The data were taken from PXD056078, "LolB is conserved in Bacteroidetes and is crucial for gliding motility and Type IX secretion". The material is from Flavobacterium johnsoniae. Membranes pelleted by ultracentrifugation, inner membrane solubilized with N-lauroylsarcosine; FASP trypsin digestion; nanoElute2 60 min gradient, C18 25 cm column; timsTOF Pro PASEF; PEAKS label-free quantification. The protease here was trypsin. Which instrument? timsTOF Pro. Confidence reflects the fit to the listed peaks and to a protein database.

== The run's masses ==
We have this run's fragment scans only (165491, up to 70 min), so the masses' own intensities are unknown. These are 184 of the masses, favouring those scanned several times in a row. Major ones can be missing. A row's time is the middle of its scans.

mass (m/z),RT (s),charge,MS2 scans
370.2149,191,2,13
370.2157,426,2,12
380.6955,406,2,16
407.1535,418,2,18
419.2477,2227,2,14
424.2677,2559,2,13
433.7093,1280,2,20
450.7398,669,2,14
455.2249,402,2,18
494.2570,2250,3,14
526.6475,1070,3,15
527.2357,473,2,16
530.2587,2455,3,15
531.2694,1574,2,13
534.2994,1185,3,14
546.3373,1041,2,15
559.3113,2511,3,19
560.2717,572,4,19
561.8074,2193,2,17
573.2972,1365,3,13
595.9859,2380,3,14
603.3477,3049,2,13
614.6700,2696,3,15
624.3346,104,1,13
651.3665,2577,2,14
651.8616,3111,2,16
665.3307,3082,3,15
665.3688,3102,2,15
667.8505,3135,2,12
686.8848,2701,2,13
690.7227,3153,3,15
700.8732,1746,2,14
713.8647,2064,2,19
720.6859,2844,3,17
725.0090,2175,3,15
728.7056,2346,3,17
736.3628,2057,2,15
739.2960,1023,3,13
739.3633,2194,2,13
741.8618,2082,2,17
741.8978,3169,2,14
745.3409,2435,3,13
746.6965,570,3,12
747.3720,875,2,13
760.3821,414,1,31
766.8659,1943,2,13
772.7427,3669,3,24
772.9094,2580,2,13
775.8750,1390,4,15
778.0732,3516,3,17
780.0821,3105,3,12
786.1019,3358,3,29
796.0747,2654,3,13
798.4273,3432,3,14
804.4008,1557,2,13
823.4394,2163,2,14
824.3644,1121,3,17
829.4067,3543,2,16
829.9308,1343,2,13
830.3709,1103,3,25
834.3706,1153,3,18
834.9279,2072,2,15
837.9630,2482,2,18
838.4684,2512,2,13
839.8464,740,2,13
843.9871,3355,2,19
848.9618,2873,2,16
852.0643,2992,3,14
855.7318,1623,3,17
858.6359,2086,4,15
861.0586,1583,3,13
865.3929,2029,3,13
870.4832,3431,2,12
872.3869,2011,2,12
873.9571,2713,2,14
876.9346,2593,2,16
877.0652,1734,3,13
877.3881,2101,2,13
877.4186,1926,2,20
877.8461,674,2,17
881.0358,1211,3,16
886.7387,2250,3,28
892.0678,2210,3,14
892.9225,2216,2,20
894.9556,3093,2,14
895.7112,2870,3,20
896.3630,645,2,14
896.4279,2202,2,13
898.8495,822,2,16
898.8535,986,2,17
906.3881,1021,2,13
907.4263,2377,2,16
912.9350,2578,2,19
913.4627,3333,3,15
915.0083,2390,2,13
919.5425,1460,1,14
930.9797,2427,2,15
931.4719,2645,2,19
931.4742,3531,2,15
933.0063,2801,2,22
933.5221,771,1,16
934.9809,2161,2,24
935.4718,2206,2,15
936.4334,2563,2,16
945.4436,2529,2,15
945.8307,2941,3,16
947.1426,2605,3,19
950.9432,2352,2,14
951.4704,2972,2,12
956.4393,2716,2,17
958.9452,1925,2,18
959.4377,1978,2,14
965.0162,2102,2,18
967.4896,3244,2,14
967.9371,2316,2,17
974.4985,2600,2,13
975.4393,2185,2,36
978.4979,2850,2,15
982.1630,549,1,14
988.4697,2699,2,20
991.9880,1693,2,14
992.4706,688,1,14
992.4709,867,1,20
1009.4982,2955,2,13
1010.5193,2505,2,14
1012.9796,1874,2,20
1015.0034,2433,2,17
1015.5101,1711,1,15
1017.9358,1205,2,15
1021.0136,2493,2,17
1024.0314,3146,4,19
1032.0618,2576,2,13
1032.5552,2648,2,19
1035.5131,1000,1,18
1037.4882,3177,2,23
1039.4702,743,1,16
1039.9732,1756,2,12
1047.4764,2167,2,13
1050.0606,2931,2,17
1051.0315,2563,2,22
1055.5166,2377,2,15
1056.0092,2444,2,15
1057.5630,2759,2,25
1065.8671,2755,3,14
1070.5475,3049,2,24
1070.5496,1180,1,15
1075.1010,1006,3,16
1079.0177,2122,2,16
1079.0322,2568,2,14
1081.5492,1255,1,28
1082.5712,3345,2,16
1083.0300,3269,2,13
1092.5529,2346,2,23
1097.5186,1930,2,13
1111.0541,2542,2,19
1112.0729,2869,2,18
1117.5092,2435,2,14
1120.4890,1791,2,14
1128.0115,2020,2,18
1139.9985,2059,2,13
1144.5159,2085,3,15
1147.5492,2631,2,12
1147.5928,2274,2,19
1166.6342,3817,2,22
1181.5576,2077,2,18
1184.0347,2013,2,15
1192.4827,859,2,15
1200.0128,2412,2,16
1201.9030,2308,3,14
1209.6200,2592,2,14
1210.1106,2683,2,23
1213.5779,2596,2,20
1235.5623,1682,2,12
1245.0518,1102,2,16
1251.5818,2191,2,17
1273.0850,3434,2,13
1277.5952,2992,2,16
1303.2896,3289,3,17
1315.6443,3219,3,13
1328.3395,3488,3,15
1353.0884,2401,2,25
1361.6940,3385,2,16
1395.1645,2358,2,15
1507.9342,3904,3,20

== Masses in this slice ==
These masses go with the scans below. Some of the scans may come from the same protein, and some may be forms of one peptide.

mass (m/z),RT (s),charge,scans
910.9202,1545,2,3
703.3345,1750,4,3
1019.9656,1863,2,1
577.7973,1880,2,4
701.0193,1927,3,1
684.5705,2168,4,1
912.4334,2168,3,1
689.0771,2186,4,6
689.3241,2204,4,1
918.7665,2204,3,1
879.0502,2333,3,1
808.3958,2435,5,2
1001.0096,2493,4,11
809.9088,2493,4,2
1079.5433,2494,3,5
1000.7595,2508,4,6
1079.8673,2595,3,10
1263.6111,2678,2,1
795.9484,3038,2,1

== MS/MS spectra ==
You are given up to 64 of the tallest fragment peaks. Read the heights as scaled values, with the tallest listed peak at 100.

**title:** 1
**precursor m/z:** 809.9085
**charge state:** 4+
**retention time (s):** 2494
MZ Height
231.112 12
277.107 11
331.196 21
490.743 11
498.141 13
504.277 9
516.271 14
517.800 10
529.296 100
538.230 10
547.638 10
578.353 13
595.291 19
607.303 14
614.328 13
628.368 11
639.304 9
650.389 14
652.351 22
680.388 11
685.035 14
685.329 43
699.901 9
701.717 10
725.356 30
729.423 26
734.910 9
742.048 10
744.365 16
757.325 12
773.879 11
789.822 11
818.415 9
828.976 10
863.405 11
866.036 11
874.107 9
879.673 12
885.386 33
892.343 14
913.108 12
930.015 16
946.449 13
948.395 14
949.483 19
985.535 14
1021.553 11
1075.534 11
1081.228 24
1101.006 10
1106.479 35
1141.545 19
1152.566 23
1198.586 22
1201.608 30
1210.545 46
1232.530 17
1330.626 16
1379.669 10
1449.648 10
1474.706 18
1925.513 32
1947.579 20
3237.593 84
Peptide matches:
1. EFVFVNNGTKPLIITNAQGSC[Carbamidomethyl]GC[Carbamidomethyl]TVPTSPK [90%]
From: DUF1573 domain-containing protein (Fjoh_1722, A5FJ62)
Explained peaks: 529.30 (y5), 1106.48 (y10), 729.42 (y7), 331.20 (y3), 1232.53 (y12-H2O), 930.02 (b17(2+)), 985.54 (b18-NH3(2+)), 946.45 (y9), 628.37 (y6), 1449.65 (y14)

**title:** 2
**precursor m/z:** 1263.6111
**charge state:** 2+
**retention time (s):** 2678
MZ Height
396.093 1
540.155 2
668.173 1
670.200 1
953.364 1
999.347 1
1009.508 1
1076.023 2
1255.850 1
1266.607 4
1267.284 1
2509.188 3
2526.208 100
Peptide matches:
1. EFVFVNNGTKPLIITNAQGSC[Carbamidomethyl]GC[Carbamidomethyl] [60%]
From: DUF1573 domain-containing protein (Fjoh_1722, A5FJ62), if the peptide is right
Explained peaks: 2526.21 (p), 540.16 (y5), 1076.02 (y20(2+)), 396.09 (y3)

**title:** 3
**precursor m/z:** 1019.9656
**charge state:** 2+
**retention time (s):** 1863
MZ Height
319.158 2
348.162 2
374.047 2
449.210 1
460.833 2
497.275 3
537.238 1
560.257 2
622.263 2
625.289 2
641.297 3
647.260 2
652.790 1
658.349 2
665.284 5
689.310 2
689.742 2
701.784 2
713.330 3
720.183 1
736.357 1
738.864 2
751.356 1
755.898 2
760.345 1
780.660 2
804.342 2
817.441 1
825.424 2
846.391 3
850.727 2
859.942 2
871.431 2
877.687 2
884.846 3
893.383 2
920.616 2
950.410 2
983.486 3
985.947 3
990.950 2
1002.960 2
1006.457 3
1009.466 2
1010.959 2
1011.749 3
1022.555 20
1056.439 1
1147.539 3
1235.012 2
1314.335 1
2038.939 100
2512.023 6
Peptide matches:
1. AFESETIDYGTIAHNADGK [90%]
From: DUF1573 domain-containing protein (Fjoh_1722, A5FJ62)
Explained peaks: 665.28 (b6), 641.30 (y6), 983.49 (y10), 846.39 (y16(2+)), 1010.96 (p-H2O(2+)), 893.38 (b8), 319.16 (y3), 348.16 (b3), 825.42 (y8), 647.26 (b6-H2O), 1056.44 (b9), 760.35 (b7-H2O)

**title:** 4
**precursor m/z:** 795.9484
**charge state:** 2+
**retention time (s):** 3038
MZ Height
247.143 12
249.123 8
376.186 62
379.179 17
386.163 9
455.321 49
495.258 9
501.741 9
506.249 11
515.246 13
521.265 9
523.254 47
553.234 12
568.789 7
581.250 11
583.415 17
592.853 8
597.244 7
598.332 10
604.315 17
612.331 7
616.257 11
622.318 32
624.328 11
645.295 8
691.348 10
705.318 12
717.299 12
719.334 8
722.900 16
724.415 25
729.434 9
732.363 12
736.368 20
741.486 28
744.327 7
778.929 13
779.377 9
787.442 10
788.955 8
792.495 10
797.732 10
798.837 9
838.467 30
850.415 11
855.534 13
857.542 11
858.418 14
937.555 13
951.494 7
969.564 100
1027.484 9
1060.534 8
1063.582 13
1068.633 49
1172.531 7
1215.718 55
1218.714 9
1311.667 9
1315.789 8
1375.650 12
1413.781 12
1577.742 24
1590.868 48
Peptide matches:
1. EFVFVNNGTKPLII [99%]
From: DUF1573 domain-containing protein (Fjoh_1722, A5FJ62)
Explained peaks: 969.56 (y9), 376.19 (b3), 1215.72 (y11), 1068.63 (y10), 455.32 (y4), 523.25 (b4), 622.32 (b5), 741.49 (y7), 736.37 (b6), 583.42 (y5), 604.32 (b5-H2O), 722.90 (y13-NH3(2+)), 855.53 (y8), 247.14 (int(FV)), 850.42 (b7), 787.44 (p-NH3(2+)), 495.26 (a4), 249.12 (a2), 719.33 (b6-NH3), 568.79 (b10(2+))

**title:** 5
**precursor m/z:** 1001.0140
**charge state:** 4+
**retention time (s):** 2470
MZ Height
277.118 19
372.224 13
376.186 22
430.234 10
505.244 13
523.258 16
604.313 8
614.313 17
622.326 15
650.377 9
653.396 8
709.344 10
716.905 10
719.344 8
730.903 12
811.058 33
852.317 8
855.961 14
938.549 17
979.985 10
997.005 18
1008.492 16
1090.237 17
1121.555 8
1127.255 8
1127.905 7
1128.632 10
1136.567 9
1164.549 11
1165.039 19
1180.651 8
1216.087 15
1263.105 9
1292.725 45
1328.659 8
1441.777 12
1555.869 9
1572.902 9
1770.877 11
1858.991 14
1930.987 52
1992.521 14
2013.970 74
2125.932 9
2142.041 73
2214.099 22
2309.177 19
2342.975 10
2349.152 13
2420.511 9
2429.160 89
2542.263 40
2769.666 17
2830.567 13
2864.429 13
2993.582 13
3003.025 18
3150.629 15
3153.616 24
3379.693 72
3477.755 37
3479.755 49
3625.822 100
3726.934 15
Peptide matches:
1. EFVFVNNGTKPLIITNAQGSC[Carbamidomethyl]GC[Carbamidomethyl]TVPTSPKEPIAPGAK with an M+1 precursor [45%]
2. EFVFVNNGTKPLIITN[Deamidated]AQGSC[Carbamidomethyl]GC[Carbamidomethyl]TVPTSPKEPIAPGAK [30%]
3. EFVFVNNGTKPLIITNAQ[Deamidated]GSC[Carbamidomethyl]GC[Carbamidomethyl]TVPTSPKEPIAPGAK [10%]
From: DUF1573 domain-containing protein (Fjoh_1722, A5FJ62)
Explained peaks, assuming the first: 2013.97 (y20), 2142.04 (y21), 1292.73 (y13), 3477.76 (y34), 376.19 (b3), 277.12 (b2), 1008.49 (b9), 523.26 (b4), 3150.63 (y31), 622.33 (b5), 1858.99 (b17), 505.24 (b4-H2O), 372.22 (y4), 2864.43 (y28), 1441.78 (b13-H2O), 1770.88 (b33-NH3(2+)), 1572.90 (b14), 1136.57 (b10), 1555.87 (b14-NH3), 719.34 (b6-NH3), 653.40 (y7), 604.31 (b5-H2O)

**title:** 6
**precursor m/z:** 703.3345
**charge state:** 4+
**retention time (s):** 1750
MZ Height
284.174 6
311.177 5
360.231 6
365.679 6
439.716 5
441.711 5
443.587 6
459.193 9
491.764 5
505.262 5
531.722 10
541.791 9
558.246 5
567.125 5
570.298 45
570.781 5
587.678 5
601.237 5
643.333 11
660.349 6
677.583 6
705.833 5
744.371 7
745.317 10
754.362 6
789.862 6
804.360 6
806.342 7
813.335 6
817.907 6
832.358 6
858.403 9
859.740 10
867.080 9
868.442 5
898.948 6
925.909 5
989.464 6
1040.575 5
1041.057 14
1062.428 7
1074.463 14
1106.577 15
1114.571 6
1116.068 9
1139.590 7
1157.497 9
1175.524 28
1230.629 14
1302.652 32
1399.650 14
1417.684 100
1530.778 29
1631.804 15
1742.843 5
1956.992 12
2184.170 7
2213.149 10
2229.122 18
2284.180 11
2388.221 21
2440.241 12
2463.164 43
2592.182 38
Peptide matches: unknown

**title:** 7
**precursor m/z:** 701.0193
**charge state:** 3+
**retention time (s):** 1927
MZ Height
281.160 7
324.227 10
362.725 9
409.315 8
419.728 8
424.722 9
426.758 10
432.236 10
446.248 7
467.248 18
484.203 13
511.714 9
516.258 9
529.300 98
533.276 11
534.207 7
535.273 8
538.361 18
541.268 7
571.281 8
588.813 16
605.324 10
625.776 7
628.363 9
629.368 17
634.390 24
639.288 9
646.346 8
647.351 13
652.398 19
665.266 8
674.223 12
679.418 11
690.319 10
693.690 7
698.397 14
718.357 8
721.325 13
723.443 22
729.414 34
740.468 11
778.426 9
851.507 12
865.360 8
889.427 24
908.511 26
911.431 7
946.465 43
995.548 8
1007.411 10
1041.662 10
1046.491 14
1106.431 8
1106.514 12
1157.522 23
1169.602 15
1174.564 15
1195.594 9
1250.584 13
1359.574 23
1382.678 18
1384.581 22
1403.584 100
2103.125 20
Relative to scan 1, this peptide measures about 1135.57 Da lighter. The peaks in common include that scan's y5, y6, y7 and y9.
Peptide matches:
1. PLIITNAQGSC[Carbamidomethyl]GC[Carbamidomethyl]TVPTSPK [99%]
From: DUF1573 domain-containing protein (Fjoh_1722, A5FJ62)
Explained peaks: 529.30 (y5), 946.47 (y9), 729.41 (y7), 908.51 (b9), 634.39 (b6-H2O), 889.43 (y8), 723.44 (b7), 652.40 (b6), 538.36 (b5), 851.51 (b8), 1106.51 (y10), 324.23 (b3), 628.36 (y6), 1195.59 (b12-NH3), 995.55 (b10), 625.78 (y12(2+))

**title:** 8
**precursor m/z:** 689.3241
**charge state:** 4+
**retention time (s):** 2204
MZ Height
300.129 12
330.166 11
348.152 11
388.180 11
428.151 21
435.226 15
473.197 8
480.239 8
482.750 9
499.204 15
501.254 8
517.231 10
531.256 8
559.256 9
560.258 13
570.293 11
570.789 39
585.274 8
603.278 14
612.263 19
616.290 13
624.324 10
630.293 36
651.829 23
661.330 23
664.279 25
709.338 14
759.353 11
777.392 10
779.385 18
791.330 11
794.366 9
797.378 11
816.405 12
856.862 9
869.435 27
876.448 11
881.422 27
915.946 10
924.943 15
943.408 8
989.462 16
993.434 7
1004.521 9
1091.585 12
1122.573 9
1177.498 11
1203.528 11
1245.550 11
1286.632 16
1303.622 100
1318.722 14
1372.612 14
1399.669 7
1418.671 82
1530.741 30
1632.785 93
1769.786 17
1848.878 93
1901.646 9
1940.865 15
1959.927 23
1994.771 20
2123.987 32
Peptide matches:
1. IEGAGMAFESETIDYGTIAHN[Deamidated]ADGKR [80%]
From: DUF1573 domain-containing protein (Fjoh_1722, A5FJ62), if the peptide is right
Explained peaks: 1303.62 (y12), 1632.79 (y15), 1848.88 (y17), 1418.67 (y13), 570.79 (y11(2+)), 630.29 (b7), 869.44 (y8), 881.42 (y16(2+)), 661.33 (y6), 1959.93 (y18-H2O), 1286.63 (y12-NH3), 989.46 (y18(2+)), 924.94 (y17(2+)), 435.23 (y12(3+)), 759.35 (b8-H2O), 330.17 (int(TID)), 915.95 (y17-H2O(2+)), 1122.57 (y11-H2O), 559.26 (b6), 482.75 (y9-H2O(2+)), 993.43 (b10)

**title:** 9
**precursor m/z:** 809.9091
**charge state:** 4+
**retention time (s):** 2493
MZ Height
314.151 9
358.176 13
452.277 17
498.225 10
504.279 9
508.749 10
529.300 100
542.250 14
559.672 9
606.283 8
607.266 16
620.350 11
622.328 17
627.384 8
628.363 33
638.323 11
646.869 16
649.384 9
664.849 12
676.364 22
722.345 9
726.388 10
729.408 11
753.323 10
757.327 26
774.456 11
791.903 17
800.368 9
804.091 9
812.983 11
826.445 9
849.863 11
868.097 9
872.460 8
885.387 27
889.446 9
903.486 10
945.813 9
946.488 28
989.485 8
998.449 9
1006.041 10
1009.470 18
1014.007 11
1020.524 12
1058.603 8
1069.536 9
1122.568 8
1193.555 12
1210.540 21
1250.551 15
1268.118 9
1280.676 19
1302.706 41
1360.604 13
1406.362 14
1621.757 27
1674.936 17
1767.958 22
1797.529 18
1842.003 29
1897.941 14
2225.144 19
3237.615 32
The same precursor as scan 1 and at about the same time. The peaks in common include that scan's y5, y6 and y7.
Peptide matches:
1. EFVFVNNGTKPLIITNAQGSC[Carbamidomethyl]GC[Carbamidomethyl]TVPTSPK [60%]
From: DUF1573 domain-containing protein (Fjoh_1722, A5FJ62), if the peptide is right
Explained peaks: 529.30 (y5), 628.36 (y6), 1842.00 (b17-NH3), 622.33 (b5), 1250.55 (y12), 358.18 (b3-H2O), 1360.60 (y13-H2O), 664.85 (b12-H2O(2+)), 729.41 (y7), 889.45 (y8)

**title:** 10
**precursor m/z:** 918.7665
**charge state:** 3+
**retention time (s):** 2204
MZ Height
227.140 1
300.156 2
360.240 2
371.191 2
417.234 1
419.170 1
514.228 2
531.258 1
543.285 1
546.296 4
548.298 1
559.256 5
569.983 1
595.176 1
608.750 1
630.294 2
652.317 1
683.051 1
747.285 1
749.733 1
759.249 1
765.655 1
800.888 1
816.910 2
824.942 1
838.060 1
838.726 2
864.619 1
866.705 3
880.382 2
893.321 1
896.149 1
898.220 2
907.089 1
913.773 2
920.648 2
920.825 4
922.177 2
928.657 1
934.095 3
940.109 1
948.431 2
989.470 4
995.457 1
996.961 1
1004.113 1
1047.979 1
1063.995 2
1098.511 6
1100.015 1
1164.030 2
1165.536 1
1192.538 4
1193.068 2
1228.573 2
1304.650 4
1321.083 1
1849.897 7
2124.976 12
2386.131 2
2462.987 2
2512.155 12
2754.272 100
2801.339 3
Peptide matches:
1. IEGAGMAFESETIDYGTIAHN[Deamidated]ADGKR [80%]
From: DUF1573 domain-containing protein (Fjoh_1722, A5FJ62), if the peptide is right
Explained peaks: 2754.27 (p), 2124.98 (y19), 2512.16 (y24), 1098.51 (y20(2+)), 559.26 (b6), 989.47 (y18(2+)), 546.30 (y5), 1192.54 (y22(2+)), 300.16 (b3), 360.24 (y3), 1164.03 (y21(2+)), 630.29 (b7), 816.91 (y15(2+)), 371.19 (b4), 531.26 (a6), 652.32 (y12(2+)), 1321.08 (y25(2+))

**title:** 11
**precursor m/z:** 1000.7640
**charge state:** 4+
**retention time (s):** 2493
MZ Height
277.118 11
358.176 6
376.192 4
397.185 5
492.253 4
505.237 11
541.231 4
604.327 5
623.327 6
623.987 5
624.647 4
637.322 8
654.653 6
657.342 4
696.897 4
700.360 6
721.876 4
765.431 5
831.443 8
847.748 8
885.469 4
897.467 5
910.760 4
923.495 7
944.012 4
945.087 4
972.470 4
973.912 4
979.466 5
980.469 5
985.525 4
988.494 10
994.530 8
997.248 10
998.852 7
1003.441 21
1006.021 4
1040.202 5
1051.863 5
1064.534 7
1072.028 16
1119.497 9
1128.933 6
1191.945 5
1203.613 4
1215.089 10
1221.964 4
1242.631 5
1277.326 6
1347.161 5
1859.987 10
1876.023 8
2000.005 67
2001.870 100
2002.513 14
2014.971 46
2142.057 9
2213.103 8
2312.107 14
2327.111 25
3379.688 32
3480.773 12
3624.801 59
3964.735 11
Peptide matches:
1. EFVFVNNGTKPLIITNAQGSC[Carbamidomethyl]GC[Carbamidomethyl]TVPTSPKEPIAPGAK [60%]
From: DUF1573 domain-containing protein (Fjoh_1722, A5FJ62), if the peptide is right
Explained peaks: 3624.80 (y35), 2327.11 (y23), 277.12 (b2), 505.24 (b4-H2O), 2142.06 (y21), 2213.10 (y22), 847.75 (y25(3+)), 358.18 (b3-H2O), 623.99 (y18(3+)), 1242.63 (b35(3+)), 985.53 (b18-NH3(2+)), 721.88 (b13-NH3(2+)), 376.19 (b3), 885.47 (b16-H2O(2+))

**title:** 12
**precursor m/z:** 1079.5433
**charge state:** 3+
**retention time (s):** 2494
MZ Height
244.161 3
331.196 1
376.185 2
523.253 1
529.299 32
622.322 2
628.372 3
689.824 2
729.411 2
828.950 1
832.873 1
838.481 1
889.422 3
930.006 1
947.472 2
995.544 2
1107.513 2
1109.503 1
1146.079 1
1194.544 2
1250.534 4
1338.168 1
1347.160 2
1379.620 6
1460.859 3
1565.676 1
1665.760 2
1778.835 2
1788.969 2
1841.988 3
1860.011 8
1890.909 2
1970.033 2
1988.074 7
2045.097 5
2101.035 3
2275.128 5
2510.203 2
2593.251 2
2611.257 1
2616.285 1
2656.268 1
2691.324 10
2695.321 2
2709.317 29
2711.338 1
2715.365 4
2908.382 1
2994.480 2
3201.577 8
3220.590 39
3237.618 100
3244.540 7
The same neutral mass as scan 1, in a different charge state and at about the same time. The peaks in common include that scan's b17(2+), y3, y5, y6 and y7.
Peptide matches:
1. EFVFVNNGTKPLIITNAQGSC[Carbamidomethyl]GC[Carbamidomethyl]TVPTSPK [99%]
From: DUF1573 domain-containing protein (Fjoh_1722, A5FJ62)
Explained peaks: 529.30 (y5), 2691.32 (b25-NH3), 1250.53 (y12), 2101.04 (y20), 1841.99 (b17-NH3), 889.42 (y17(2+)), 244.16 (y2), 628.37 (y6), 376.19 (b3), 1890.91 (y18), 729.41 (y7), 622.32 (b5), 1970.03 (b18-NH3), 930.01 (b17(2+)), 1146.08 (b21(2+)), 832.87 (y16(2+)), 523.25 (b4), 828.95 (b15-NH3(2+)), 331.20 (y3)

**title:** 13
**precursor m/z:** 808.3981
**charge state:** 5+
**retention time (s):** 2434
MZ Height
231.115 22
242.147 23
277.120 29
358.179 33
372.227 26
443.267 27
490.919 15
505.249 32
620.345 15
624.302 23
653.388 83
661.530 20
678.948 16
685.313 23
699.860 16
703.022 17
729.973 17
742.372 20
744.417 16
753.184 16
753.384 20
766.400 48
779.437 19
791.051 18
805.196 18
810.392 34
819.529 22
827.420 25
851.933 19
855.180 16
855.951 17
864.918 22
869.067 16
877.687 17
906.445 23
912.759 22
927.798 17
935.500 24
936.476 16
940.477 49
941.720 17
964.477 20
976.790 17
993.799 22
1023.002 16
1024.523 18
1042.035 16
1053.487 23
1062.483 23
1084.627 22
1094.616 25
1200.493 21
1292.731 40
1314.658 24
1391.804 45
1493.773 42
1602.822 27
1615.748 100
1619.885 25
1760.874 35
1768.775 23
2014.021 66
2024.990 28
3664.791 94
Peptide matches:
1. EFVFVNNGTKPLIITNAQGSC[Carbamidomethyl]GC[Carbamidomethyl]TVPTSPKEPIAPGAK with a potassium ion in place of a proton (+37.956 Da); the site is not settled [40%]
From: DUF1573 domain-containing protein (Fjoh_1722, A5FJ62), if the peptide is right
Explained peaks: 653.39 (y7), 2014.02 (y20), 940.48 (b17-NH3(2+)), 1391.80 (y14), 1292.73 (y13), 2024.99 (b18), 443.27 (y5), 372.23 (y4), 1094.62 (y11)

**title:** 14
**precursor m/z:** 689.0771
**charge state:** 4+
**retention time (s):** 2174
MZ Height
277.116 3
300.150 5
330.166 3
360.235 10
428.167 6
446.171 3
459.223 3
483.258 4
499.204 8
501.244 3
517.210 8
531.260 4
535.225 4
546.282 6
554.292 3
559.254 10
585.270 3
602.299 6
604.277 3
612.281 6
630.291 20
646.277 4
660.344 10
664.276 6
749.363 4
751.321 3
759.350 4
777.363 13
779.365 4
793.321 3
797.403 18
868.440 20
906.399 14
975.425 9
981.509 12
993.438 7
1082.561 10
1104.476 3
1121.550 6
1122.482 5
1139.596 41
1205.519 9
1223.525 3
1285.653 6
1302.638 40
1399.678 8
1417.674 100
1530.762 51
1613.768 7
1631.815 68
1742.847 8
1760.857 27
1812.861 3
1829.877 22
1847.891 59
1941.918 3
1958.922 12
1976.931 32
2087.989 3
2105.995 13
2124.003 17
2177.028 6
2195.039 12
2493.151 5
Peptide matches:
1. IEGAGMAFESETIDYGTIAHNADGKR [99%]
From: DUF1573 domain-containing protein (Fjoh_1722, A5FJ62)
Explained peaks: 1417.67 (y13), 1631.82 (y15), 1847.89 (y17), 1530.76 (y14), 1139.60 (y11), 1976.93 (y18), 1760.86 (y16), 1829.88 (y17-H2O), 868.44 (y8), 630.29 (b7), 797.40 (y7), 2124.00 (y19), 906.40 (b9), 2106.00 (y19-H2O), 777.36 (b8), 1958.92 (y18-H2O), 2195.04 (y20), 660.34 (y6), 1082.56 (y10), 360.24 (y3), 559.25 (b6), 1205.52 (b12-H2O), 975.43 (b10-H2O), 1399.68 (y13-H2O), 1742.85 (y16-H2O), 993.44 (b10), 2177.03 (y20-H2O), 612.28 (b7-H2O), 602.30 (a7), 1122.48 (b11), 2493.15 (y24-H2O), 531.26 (a6), 749.36 (a8), 759.35 (b8-H2O), 1223.53 (b12), 277.12 (int(FE)), 1104.48 (b11-H2O), 330.17 (int(TID))

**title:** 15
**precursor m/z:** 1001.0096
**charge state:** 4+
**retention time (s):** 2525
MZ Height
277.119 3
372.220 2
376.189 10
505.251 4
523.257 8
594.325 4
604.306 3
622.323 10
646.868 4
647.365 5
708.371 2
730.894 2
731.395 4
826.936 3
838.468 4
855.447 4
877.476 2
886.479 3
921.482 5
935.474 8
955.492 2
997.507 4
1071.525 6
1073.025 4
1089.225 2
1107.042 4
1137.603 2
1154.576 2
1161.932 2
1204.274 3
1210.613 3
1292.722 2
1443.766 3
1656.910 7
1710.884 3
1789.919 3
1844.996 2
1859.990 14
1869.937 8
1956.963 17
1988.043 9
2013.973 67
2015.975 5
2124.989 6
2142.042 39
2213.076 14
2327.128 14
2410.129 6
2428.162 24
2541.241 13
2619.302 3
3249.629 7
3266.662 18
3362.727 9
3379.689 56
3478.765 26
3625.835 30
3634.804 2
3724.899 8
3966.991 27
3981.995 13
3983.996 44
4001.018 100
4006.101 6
Against scan 12, this peptide measures about 764.40 Da heavier. Recurring here: that scan's b3, b4 and b5.
Peptide matches:
1. EFVFVNN[Deamidated]GTKPLIITNAQGSC[Carbamidomethyl]GC[Carbamidomethyl]TVPTSPKEPIAPGAK [70%]
2. EFVFVN[Deamidated]NGTKPLIITNAQGSC[Carbamidomethyl]GC[Carbamidomethyl]TVPTSPKEPIAPGAK [15%]
From: DUF1573 domain-containing protein (Fjoh_1722, A5FJ62), if the peptide is right
Explained peaks, assuming the first: 4001.02 (p), 2013.97 (y20), 3379.69 (y33), 2142.04 (y21), 3625.84 (y35), 3478.77 (y34), 2428.16 (y24), 1956.96 (y19), 2327.13 (y23), 2213.08 (y22), 1859.99 (b17), 2541.24 (y25), 376.19 (b3), 622.32 (b5), 1988.04 (b18), 3362.73 (y33-NH3), 1869.94 (y18), 935.47 (y18(2+)), 523.26 (b4), 3724.90 (y36), 1656.91 (b15-H2O), 2410.13 (y24-H2O), 2124.99 (y21-NH3), 1071.53 (y21(2+)), 647.37 (y13(2+) iso1), 921.48 (b17-H2O(2+)), 505.25 (b4-H2O), 1107.04 (y22(2+)), 731.40 (b13(2+) iso1), 594.33 (a5), 855.45 (y17(2+)), 646.87 (y13(2+)), 1443.77 (b13-NH3), 604.31 (b5-H2O), 277.12 (b2), 886.48 (b16-NH3(2+)), 1210.61 (b34(3+)), 826.94 (y16(2+)), 955.49 (y28(3+)), 1089.23 (y32(3+)), 730.89 (b13(2+)), 1292.72 (y13), 372.22 (y4)

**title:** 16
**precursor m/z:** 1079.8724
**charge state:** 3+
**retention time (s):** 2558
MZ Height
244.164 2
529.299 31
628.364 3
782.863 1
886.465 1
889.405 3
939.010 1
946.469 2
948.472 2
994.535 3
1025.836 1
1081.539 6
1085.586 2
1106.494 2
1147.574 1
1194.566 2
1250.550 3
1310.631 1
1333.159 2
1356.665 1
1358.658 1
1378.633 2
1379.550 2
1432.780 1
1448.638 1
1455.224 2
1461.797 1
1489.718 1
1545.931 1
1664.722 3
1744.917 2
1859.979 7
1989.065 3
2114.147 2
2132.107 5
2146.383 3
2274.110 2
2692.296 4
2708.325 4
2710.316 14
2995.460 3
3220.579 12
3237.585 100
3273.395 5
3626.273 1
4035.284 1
Compared with scan 12, this peptide measures about 0.99 Da heavier. Shared peaks include scan 12's y2, y5, y6, y12 and y17(2+).
Peptide matches:
1. EFVFVNN[Deamidated]GTKPLIITNAQGSC[Carbamidomethyl]GC[Carbamidomethyl]TVPTSPK [70%]
2. EFVFVN[Deamidated]NGTKPLIITNAQGSC[Carbamidomethyl]GC[Carbamidomethyl]TVPTSPK [15%]
From: DUF1573 domain-containing protein (Fjoh_1722, A5FJ62)
Explained peaks, assuming the first: 3237.59 (p), 529.30 (y5), 1859.98 (b17), 2132.11 (b20), 2692.30 (b25-NH3), 1250.55 (y12), 628.36 (y6), 1664.72 (y16), 889.41 (y17(2+)), 994.54 (b18(2+)), 2274.11 (b21-H2O), 946.47 (y9), 1378.63 (y13), 244.16 (y2), 1106.49 (y10), 886.47 (b16-NH3(2+))

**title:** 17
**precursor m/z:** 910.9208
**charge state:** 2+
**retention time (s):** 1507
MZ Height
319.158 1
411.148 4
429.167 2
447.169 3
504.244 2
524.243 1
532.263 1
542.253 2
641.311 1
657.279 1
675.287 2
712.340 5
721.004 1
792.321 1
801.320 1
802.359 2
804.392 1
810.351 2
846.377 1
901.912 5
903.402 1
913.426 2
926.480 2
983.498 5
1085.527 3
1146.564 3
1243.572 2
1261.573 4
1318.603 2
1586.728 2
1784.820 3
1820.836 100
Compared with scan 3, this peptide measures about 218.09 Da lighter. Shared peaks include scan 3's y3, y6 and y10. Moved by the same mass: scan 3's b8 to 675.29 (b6 here).
Peptide matches:
1. ESETIDYGTIAHNADGK [99%]
From: DUF1573 domain-containing protein (Fjoh_1722, A5FJ62)
Explained peaks: 1820.84 (p), 712.34 (y7), 901.91 (p-H2O(2+)), 983.50 (y10), 1261.57 (y12), 447.17 (b4), 1146.56 (y11), 1586.73 (y15-H2O), 429.17 (b4-H2O), 675.29 (b6), 926.48 (y9), 504.24 (y5), 1243.57 (y12-H2O), 542.25 (b5-H2O), 657.28 (b6-H2O), 319.16 (y3), 641.31 (y6)

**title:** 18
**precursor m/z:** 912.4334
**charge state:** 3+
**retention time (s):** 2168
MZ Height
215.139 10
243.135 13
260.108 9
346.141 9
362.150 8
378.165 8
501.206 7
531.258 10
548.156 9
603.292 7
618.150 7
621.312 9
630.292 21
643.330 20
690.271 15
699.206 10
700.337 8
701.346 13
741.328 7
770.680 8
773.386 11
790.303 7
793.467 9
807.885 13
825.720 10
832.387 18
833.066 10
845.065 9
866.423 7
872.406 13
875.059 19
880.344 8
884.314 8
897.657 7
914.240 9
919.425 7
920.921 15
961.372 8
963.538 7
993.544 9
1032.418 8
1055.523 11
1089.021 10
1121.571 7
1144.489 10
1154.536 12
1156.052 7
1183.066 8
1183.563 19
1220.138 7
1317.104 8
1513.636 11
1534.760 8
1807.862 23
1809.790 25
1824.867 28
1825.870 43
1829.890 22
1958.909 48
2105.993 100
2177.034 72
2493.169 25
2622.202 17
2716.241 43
Peptide matches:
1. IEGAGMAFESETIDYGT[Dehydrated]IAHNADGKR [20%]
2. IEGAGMAFESETIDYGTIAHNAD[Dehydrated]GKR [10%]
From: DUF1573 domain-containing protein (Fjoh_1722, A5FJ62), if the peptide is right
Explained peaks, assuming the first: 2105.99 (y19), 2177.03 (y20), 1958.91 (y18), 2493.17 (y24), 1829.89 (y17), 630.29 (b7), 1183.56 (y22(2+) iso1), 2622.20 (y25), 243.14 (b2), 1154.54 (y21(2+)), 215.14 (a2), 1089.02 (y20(2+)), 260.11 (int(AGM)), 700.34 (y13(2+)), 1183.07 (y22(2+)), 1121.57 (y11)

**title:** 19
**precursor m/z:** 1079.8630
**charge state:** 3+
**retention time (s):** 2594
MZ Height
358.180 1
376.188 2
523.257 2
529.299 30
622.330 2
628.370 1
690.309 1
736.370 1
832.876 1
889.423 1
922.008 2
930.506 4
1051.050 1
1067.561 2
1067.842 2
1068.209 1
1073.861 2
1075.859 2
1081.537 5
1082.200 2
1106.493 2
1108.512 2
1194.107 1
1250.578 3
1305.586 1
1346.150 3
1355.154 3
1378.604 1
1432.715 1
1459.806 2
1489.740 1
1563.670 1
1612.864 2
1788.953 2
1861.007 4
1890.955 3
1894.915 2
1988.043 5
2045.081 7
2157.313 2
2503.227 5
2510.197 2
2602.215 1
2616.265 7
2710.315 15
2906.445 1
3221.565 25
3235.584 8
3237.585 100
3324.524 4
Compared with scan 12, this peptide measures about 0.96 Da heavier. The peaks in common include scan 12's b3, b4, b5, y5, y6, y16(2+) and y17(2+). Moved by the same mass, divided by the ion's charge: that scan's b17(2+) to 930.51.
Peptide matches:
1. EFVFVNN[Deamidated]GTKPLIITNAQGSC[Carbamidomethyl]GC[Carbamidomethyl]TVPTSPK [90%]
From: DUF1573 domain-containing protein (Fjoh_1722, A5FJ62)
Explained peaks: 3237.59 (p), 529.30 (y5), 2045.08 (b19), 2616.27 (y25), 1988.04 (b18), 930.51 (b17(2+)), 1346.15 (b25-H2O(2+)), 1355.15 (b25(2+)), 1788.95 (b16), 1073.86 (p-H2O(3+)), 1106.49 (y10), 622.33 (b5), 523.26 (b4), 376.19 (b3), 1563.67 (y15), 832.88 (y16(2+)), 628.37 (y6), 736.37 (b6), 889.42 (y17(2+)), 358.18 (b3-H2O), 1194.11 (y23(2+)), 1378.60 (y13)

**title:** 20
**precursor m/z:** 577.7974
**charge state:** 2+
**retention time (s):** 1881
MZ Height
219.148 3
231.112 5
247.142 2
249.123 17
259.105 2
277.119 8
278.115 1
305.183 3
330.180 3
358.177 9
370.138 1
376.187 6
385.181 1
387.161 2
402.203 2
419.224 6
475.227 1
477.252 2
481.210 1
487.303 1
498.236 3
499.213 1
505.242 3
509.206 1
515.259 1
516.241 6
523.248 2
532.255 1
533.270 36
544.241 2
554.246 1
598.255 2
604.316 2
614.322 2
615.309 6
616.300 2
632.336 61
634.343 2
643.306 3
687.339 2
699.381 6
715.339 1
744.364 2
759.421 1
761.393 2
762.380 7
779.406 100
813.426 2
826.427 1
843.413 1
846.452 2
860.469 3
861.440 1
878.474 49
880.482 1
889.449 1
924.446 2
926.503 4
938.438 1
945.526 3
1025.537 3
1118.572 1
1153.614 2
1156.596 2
Compared with scan 4, this peptide measures about 436.30 Da lighter. The peaks in common include scan 4's b3 and b4. Moved by the same mass: that scan's y7 to 305.18 (y3 here), y8 to 419.22 (y4 here), y9 to 533.27 (y5 here), y10 to 632.34 (y6 here), y11 to 779.41 (y7 here).
Peptide matches:
1. EFVFVNNGTK [99%]
From: DUF1573 domain-containing protein (Fjoh_1722, A5FJ62)
Explained peaks: 779.41 (y7), 632.34 (y6), 878.47 (y8), 533.27 (y5), 249.12 (a2), 358.18 (b3-H2O), 277.12 (b2), 762.38 (y7-NH3), 419.22 (y4), 615.31 (y6-NH3), 376.19 (b3), 516.24 (y5-NH3), 860.47 (y8-H2O), 505.24 (b4-H2O), 1025.54 (y9), 219.15 (int(FV-CO)), 305.18 (y3), 761.39 (y7-H2O), 247.14 (int(FV)), 259.11 (b2-H2O), 523.25 (b4), 402.20 (y4-NH3), 614.32 (y6-H2O), 387.16 (int(NNGT)), 604.32 (b5-H2O), 475.23 (int(FVNN)), 861.44 (y8-NH3), 385.18 (int(VNNG)), 515.26 (y5-H2O)

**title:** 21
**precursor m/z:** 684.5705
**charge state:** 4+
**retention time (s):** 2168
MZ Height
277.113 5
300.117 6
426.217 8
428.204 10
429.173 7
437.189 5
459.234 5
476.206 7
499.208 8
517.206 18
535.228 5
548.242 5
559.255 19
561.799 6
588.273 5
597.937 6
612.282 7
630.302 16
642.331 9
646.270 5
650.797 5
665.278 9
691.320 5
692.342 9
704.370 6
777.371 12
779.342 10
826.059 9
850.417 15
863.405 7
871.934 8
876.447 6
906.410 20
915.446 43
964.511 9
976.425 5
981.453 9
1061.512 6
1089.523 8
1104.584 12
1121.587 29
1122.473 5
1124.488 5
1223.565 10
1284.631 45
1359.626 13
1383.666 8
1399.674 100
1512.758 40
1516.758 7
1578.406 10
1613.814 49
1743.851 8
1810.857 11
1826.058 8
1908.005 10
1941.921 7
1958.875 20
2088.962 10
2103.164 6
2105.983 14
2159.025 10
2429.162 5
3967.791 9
Peptide matches:
1. IEGAGMAFESETIDYGTIAHNAD[Dehydrated]GKR [35%]
From: DUF1573 domain-containing protein (Fjoh_1722, A5FJ62), if the peptide is right
Explained peaks: 1399.67 (y13), 1613.81 (y15), 1284.63 (y12), 915.45 (y17(2+)), 1512.76 (y14), 1121.59 (y11), 906.41 (b9), 559.26 (b6), 630.30 (b7), 850.42 (y8), 2105.98 (y19), 777.37 (b8), 2159.03 (y20-H2O), 2088.96 (y19-NH3), 642.33 (y6), 871.93 (y16(2+)), 612.28 (b7-H2O), 1941.92 (y18-NH3), 863.41 (y16-NH3(2+)), 1122.47 (b11)

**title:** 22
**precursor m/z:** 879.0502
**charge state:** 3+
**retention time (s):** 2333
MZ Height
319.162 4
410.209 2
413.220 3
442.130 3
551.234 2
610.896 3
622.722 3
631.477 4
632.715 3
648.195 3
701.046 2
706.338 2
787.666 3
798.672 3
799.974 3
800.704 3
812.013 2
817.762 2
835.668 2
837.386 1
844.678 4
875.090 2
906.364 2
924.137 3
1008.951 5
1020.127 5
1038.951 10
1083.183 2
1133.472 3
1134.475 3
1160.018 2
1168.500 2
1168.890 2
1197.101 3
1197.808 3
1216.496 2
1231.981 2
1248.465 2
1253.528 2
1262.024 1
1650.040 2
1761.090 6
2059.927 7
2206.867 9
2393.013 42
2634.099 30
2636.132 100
Peptide matches:
1. IEGAGMAFESETIDYGTIAHNADGK with a calcium ion in place of two protons (+37.947 Da) (unlocalised) [40%]
From: DUF1573 domain-containing protein (Fjoh_1722, A5FJ62), if the peptide is right
Explained peaks: 2393.01 (y23), 1038.95 (y19(2+)), 319.16 (y3), 413.22 (y8(2+)), 1216.50 (b23(2+)), 410.21 (b5-H2O), 1168.50 (y22(2+)), 837.39 (y16-H2O(2+))

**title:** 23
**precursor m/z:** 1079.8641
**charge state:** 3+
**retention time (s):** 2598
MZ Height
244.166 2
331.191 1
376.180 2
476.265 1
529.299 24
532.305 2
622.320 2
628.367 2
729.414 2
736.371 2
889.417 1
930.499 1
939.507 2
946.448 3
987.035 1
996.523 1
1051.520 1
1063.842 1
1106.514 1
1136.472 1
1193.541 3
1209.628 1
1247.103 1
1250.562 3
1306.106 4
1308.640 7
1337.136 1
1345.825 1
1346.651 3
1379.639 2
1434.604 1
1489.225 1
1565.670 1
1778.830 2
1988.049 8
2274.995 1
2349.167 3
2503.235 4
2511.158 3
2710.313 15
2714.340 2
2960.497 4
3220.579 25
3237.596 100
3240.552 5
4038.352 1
Same precursor as scan 19 and at about the same time. A modification may sit on another residue here, which would move the fragments between the two sites. Recurring here: scan 19's b3, b5, b6, b17(2+), b18, y5, y6 and y10.
Peptide matches:
1. EFVFVNNGTKPLIITN[Deamidated]AQGSC[Carbamidomethyl]GC[Carbamidomethyl]TVPTSPK [85%]
From: DUF1573 domain-containing protein (Fjoh_1722, A5FJ62)
Explained peaks: 3237.60 (p), 529.30 (y5), 1988.05 (b18), 1308.64 (y25(2+)), 946.45 (y9), 1346.65 (b25-NH3(2+)), 1250.56 (y12), 2349.17 (b22), 1193.54 (y11), 736.37 (b6), 376.18 (b3), 622.32 (b5), 628.37 (y6), 244.17 (y2), 729.41 (y7), 1778.83 (y17), 331.19 (y3), 1106.51 (y10), 930.50 (b17(2+)), 889.42 (b8-H2O), 1051.52 (y20(2+)), 1489.23 (b28-NH3(2+))

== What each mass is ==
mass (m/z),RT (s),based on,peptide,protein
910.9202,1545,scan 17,ESETIDYGTIAHNADGK,DUF1573 domain-containing protein (A5FJ62)
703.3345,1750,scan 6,unknown,-
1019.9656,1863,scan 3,AFESETIDYGTIAHNADGK,DUF1573 domain-containing protein (A5FJ62)
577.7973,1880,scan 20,EFVFVNNGTK,DUF1573 domain-containing protein (A5FJ62)
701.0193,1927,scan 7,PLIITNAQGSC[Carbamidomethyl]GC[Carbamidomethyl]TVPTSPK,DUF1573 domain-containing protein (A5FJ62)
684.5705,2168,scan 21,IEGAGMAFESETIDYGTIAHNAD[Dehydrated]GKR (only a guess),"DUF1573 domain-containing protein (A5FJ62), if the peptide is right"
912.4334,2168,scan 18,IEGAGMAFESETIDYGT[Dehydrated]IAHNADGKR (only a guess),"DUF1573 domain-containing protein (A5FJ62), if the peptide is right"
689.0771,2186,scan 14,IEGAGMAFESETIDYGTIAHNADGKR,DUF1573 domain-containing protein (A5FJ62)
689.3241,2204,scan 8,IEGAGMAFESETIDYGTIAHN[Deamidated]ADGKR (uncertain),"DUF1573 domain-containing protein (A5FJ62), if the peptide is right"
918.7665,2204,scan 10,IEGAGMAFESETIDYGTIAHN[Deamidated]ADGKR (uncertain),"DUF1573 domain-containing protein (A5FJ62), if the peptide is right"
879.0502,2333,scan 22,"IEGAGMAFESETIDYGTIAHNADGK and a calcium ion in place of two protons (+37.947 Da), position not fixed by the fragments (only a guess)","DUF1573 domain-containing protein (A5FJ62), if the peptide is right"
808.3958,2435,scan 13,EFVFVNNGTKPLIITNAQGSC[Carbamidomethyl]GC[Carbamidomethyl]TVPTSPKEPIAPGAK with a potassium ion in place of a proton (+37.956 Da) (unlocalised) (only a guess),"DUF1573 domain-containing protein (A5FJ62), if the peptide is right"
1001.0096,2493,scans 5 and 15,EFVFVNN[Deamidated]GTKPLIITNAQGSC[Carbamidomethyl]GC[Carbamidomethyl]TVPTSPKEPIAPGAK (uncertain),"DUF1573 domain-containing protein (A5FJ62), if the peptide is right"
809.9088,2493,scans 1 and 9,EFVFVNNGTKPLIITNAQGSC[Carbamidomethyl]GC[Carbamidomethyl]TVPTSPK,DUF1573 domain-containing protein (A5FJ62)
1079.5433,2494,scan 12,EFVFVNNGTKPLIITNAQGSC[Carbamidomethyl]GC[Carbamidomethyl]TVPTSPK,DUF1573 domain-containing protein (A5FJ62)
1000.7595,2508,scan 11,EFVFVNNGTKPLIITNAQGSC[Carbamidomethyl]GC[Carbamidomethyl]TVPTSPKEPIAPGAK (uncertain),"DUF1573 domain-containing protein (A5FJ62), if the peptide is right"
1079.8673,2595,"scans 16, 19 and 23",EFVFVNN[Deamidated]GTKPLIITNAQGSC[Carbamidomethyl]GC[Carbamidomethyl]TVPTSPK,DUF1573 domain-containing protein (A5FJ62)
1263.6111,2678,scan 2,EFVFVNNGTKPLIITNAQGSC[Carbamidomethyl]GC[Carbamidomethyl] (uncertain),"DUF1573 domain-containing protein (A5FJ62), if the peptide is right"
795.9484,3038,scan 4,EFVFVNNGTKPLII,DUF1573 domain-containing protein (A5FJ62)

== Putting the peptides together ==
- Scans 1, 3, 4, 5, 7, 12, 14, 16, 17, 19, 20 and 23: 8 peptides of DUF1573 domain-containing protein (Fjoh_1722, A5FJ62). These scans cover residues 36-99 of its 145 residues. Scans 2, 8, 9, 10, 11, 13, 15, 18, 21 and 22 may belong here too.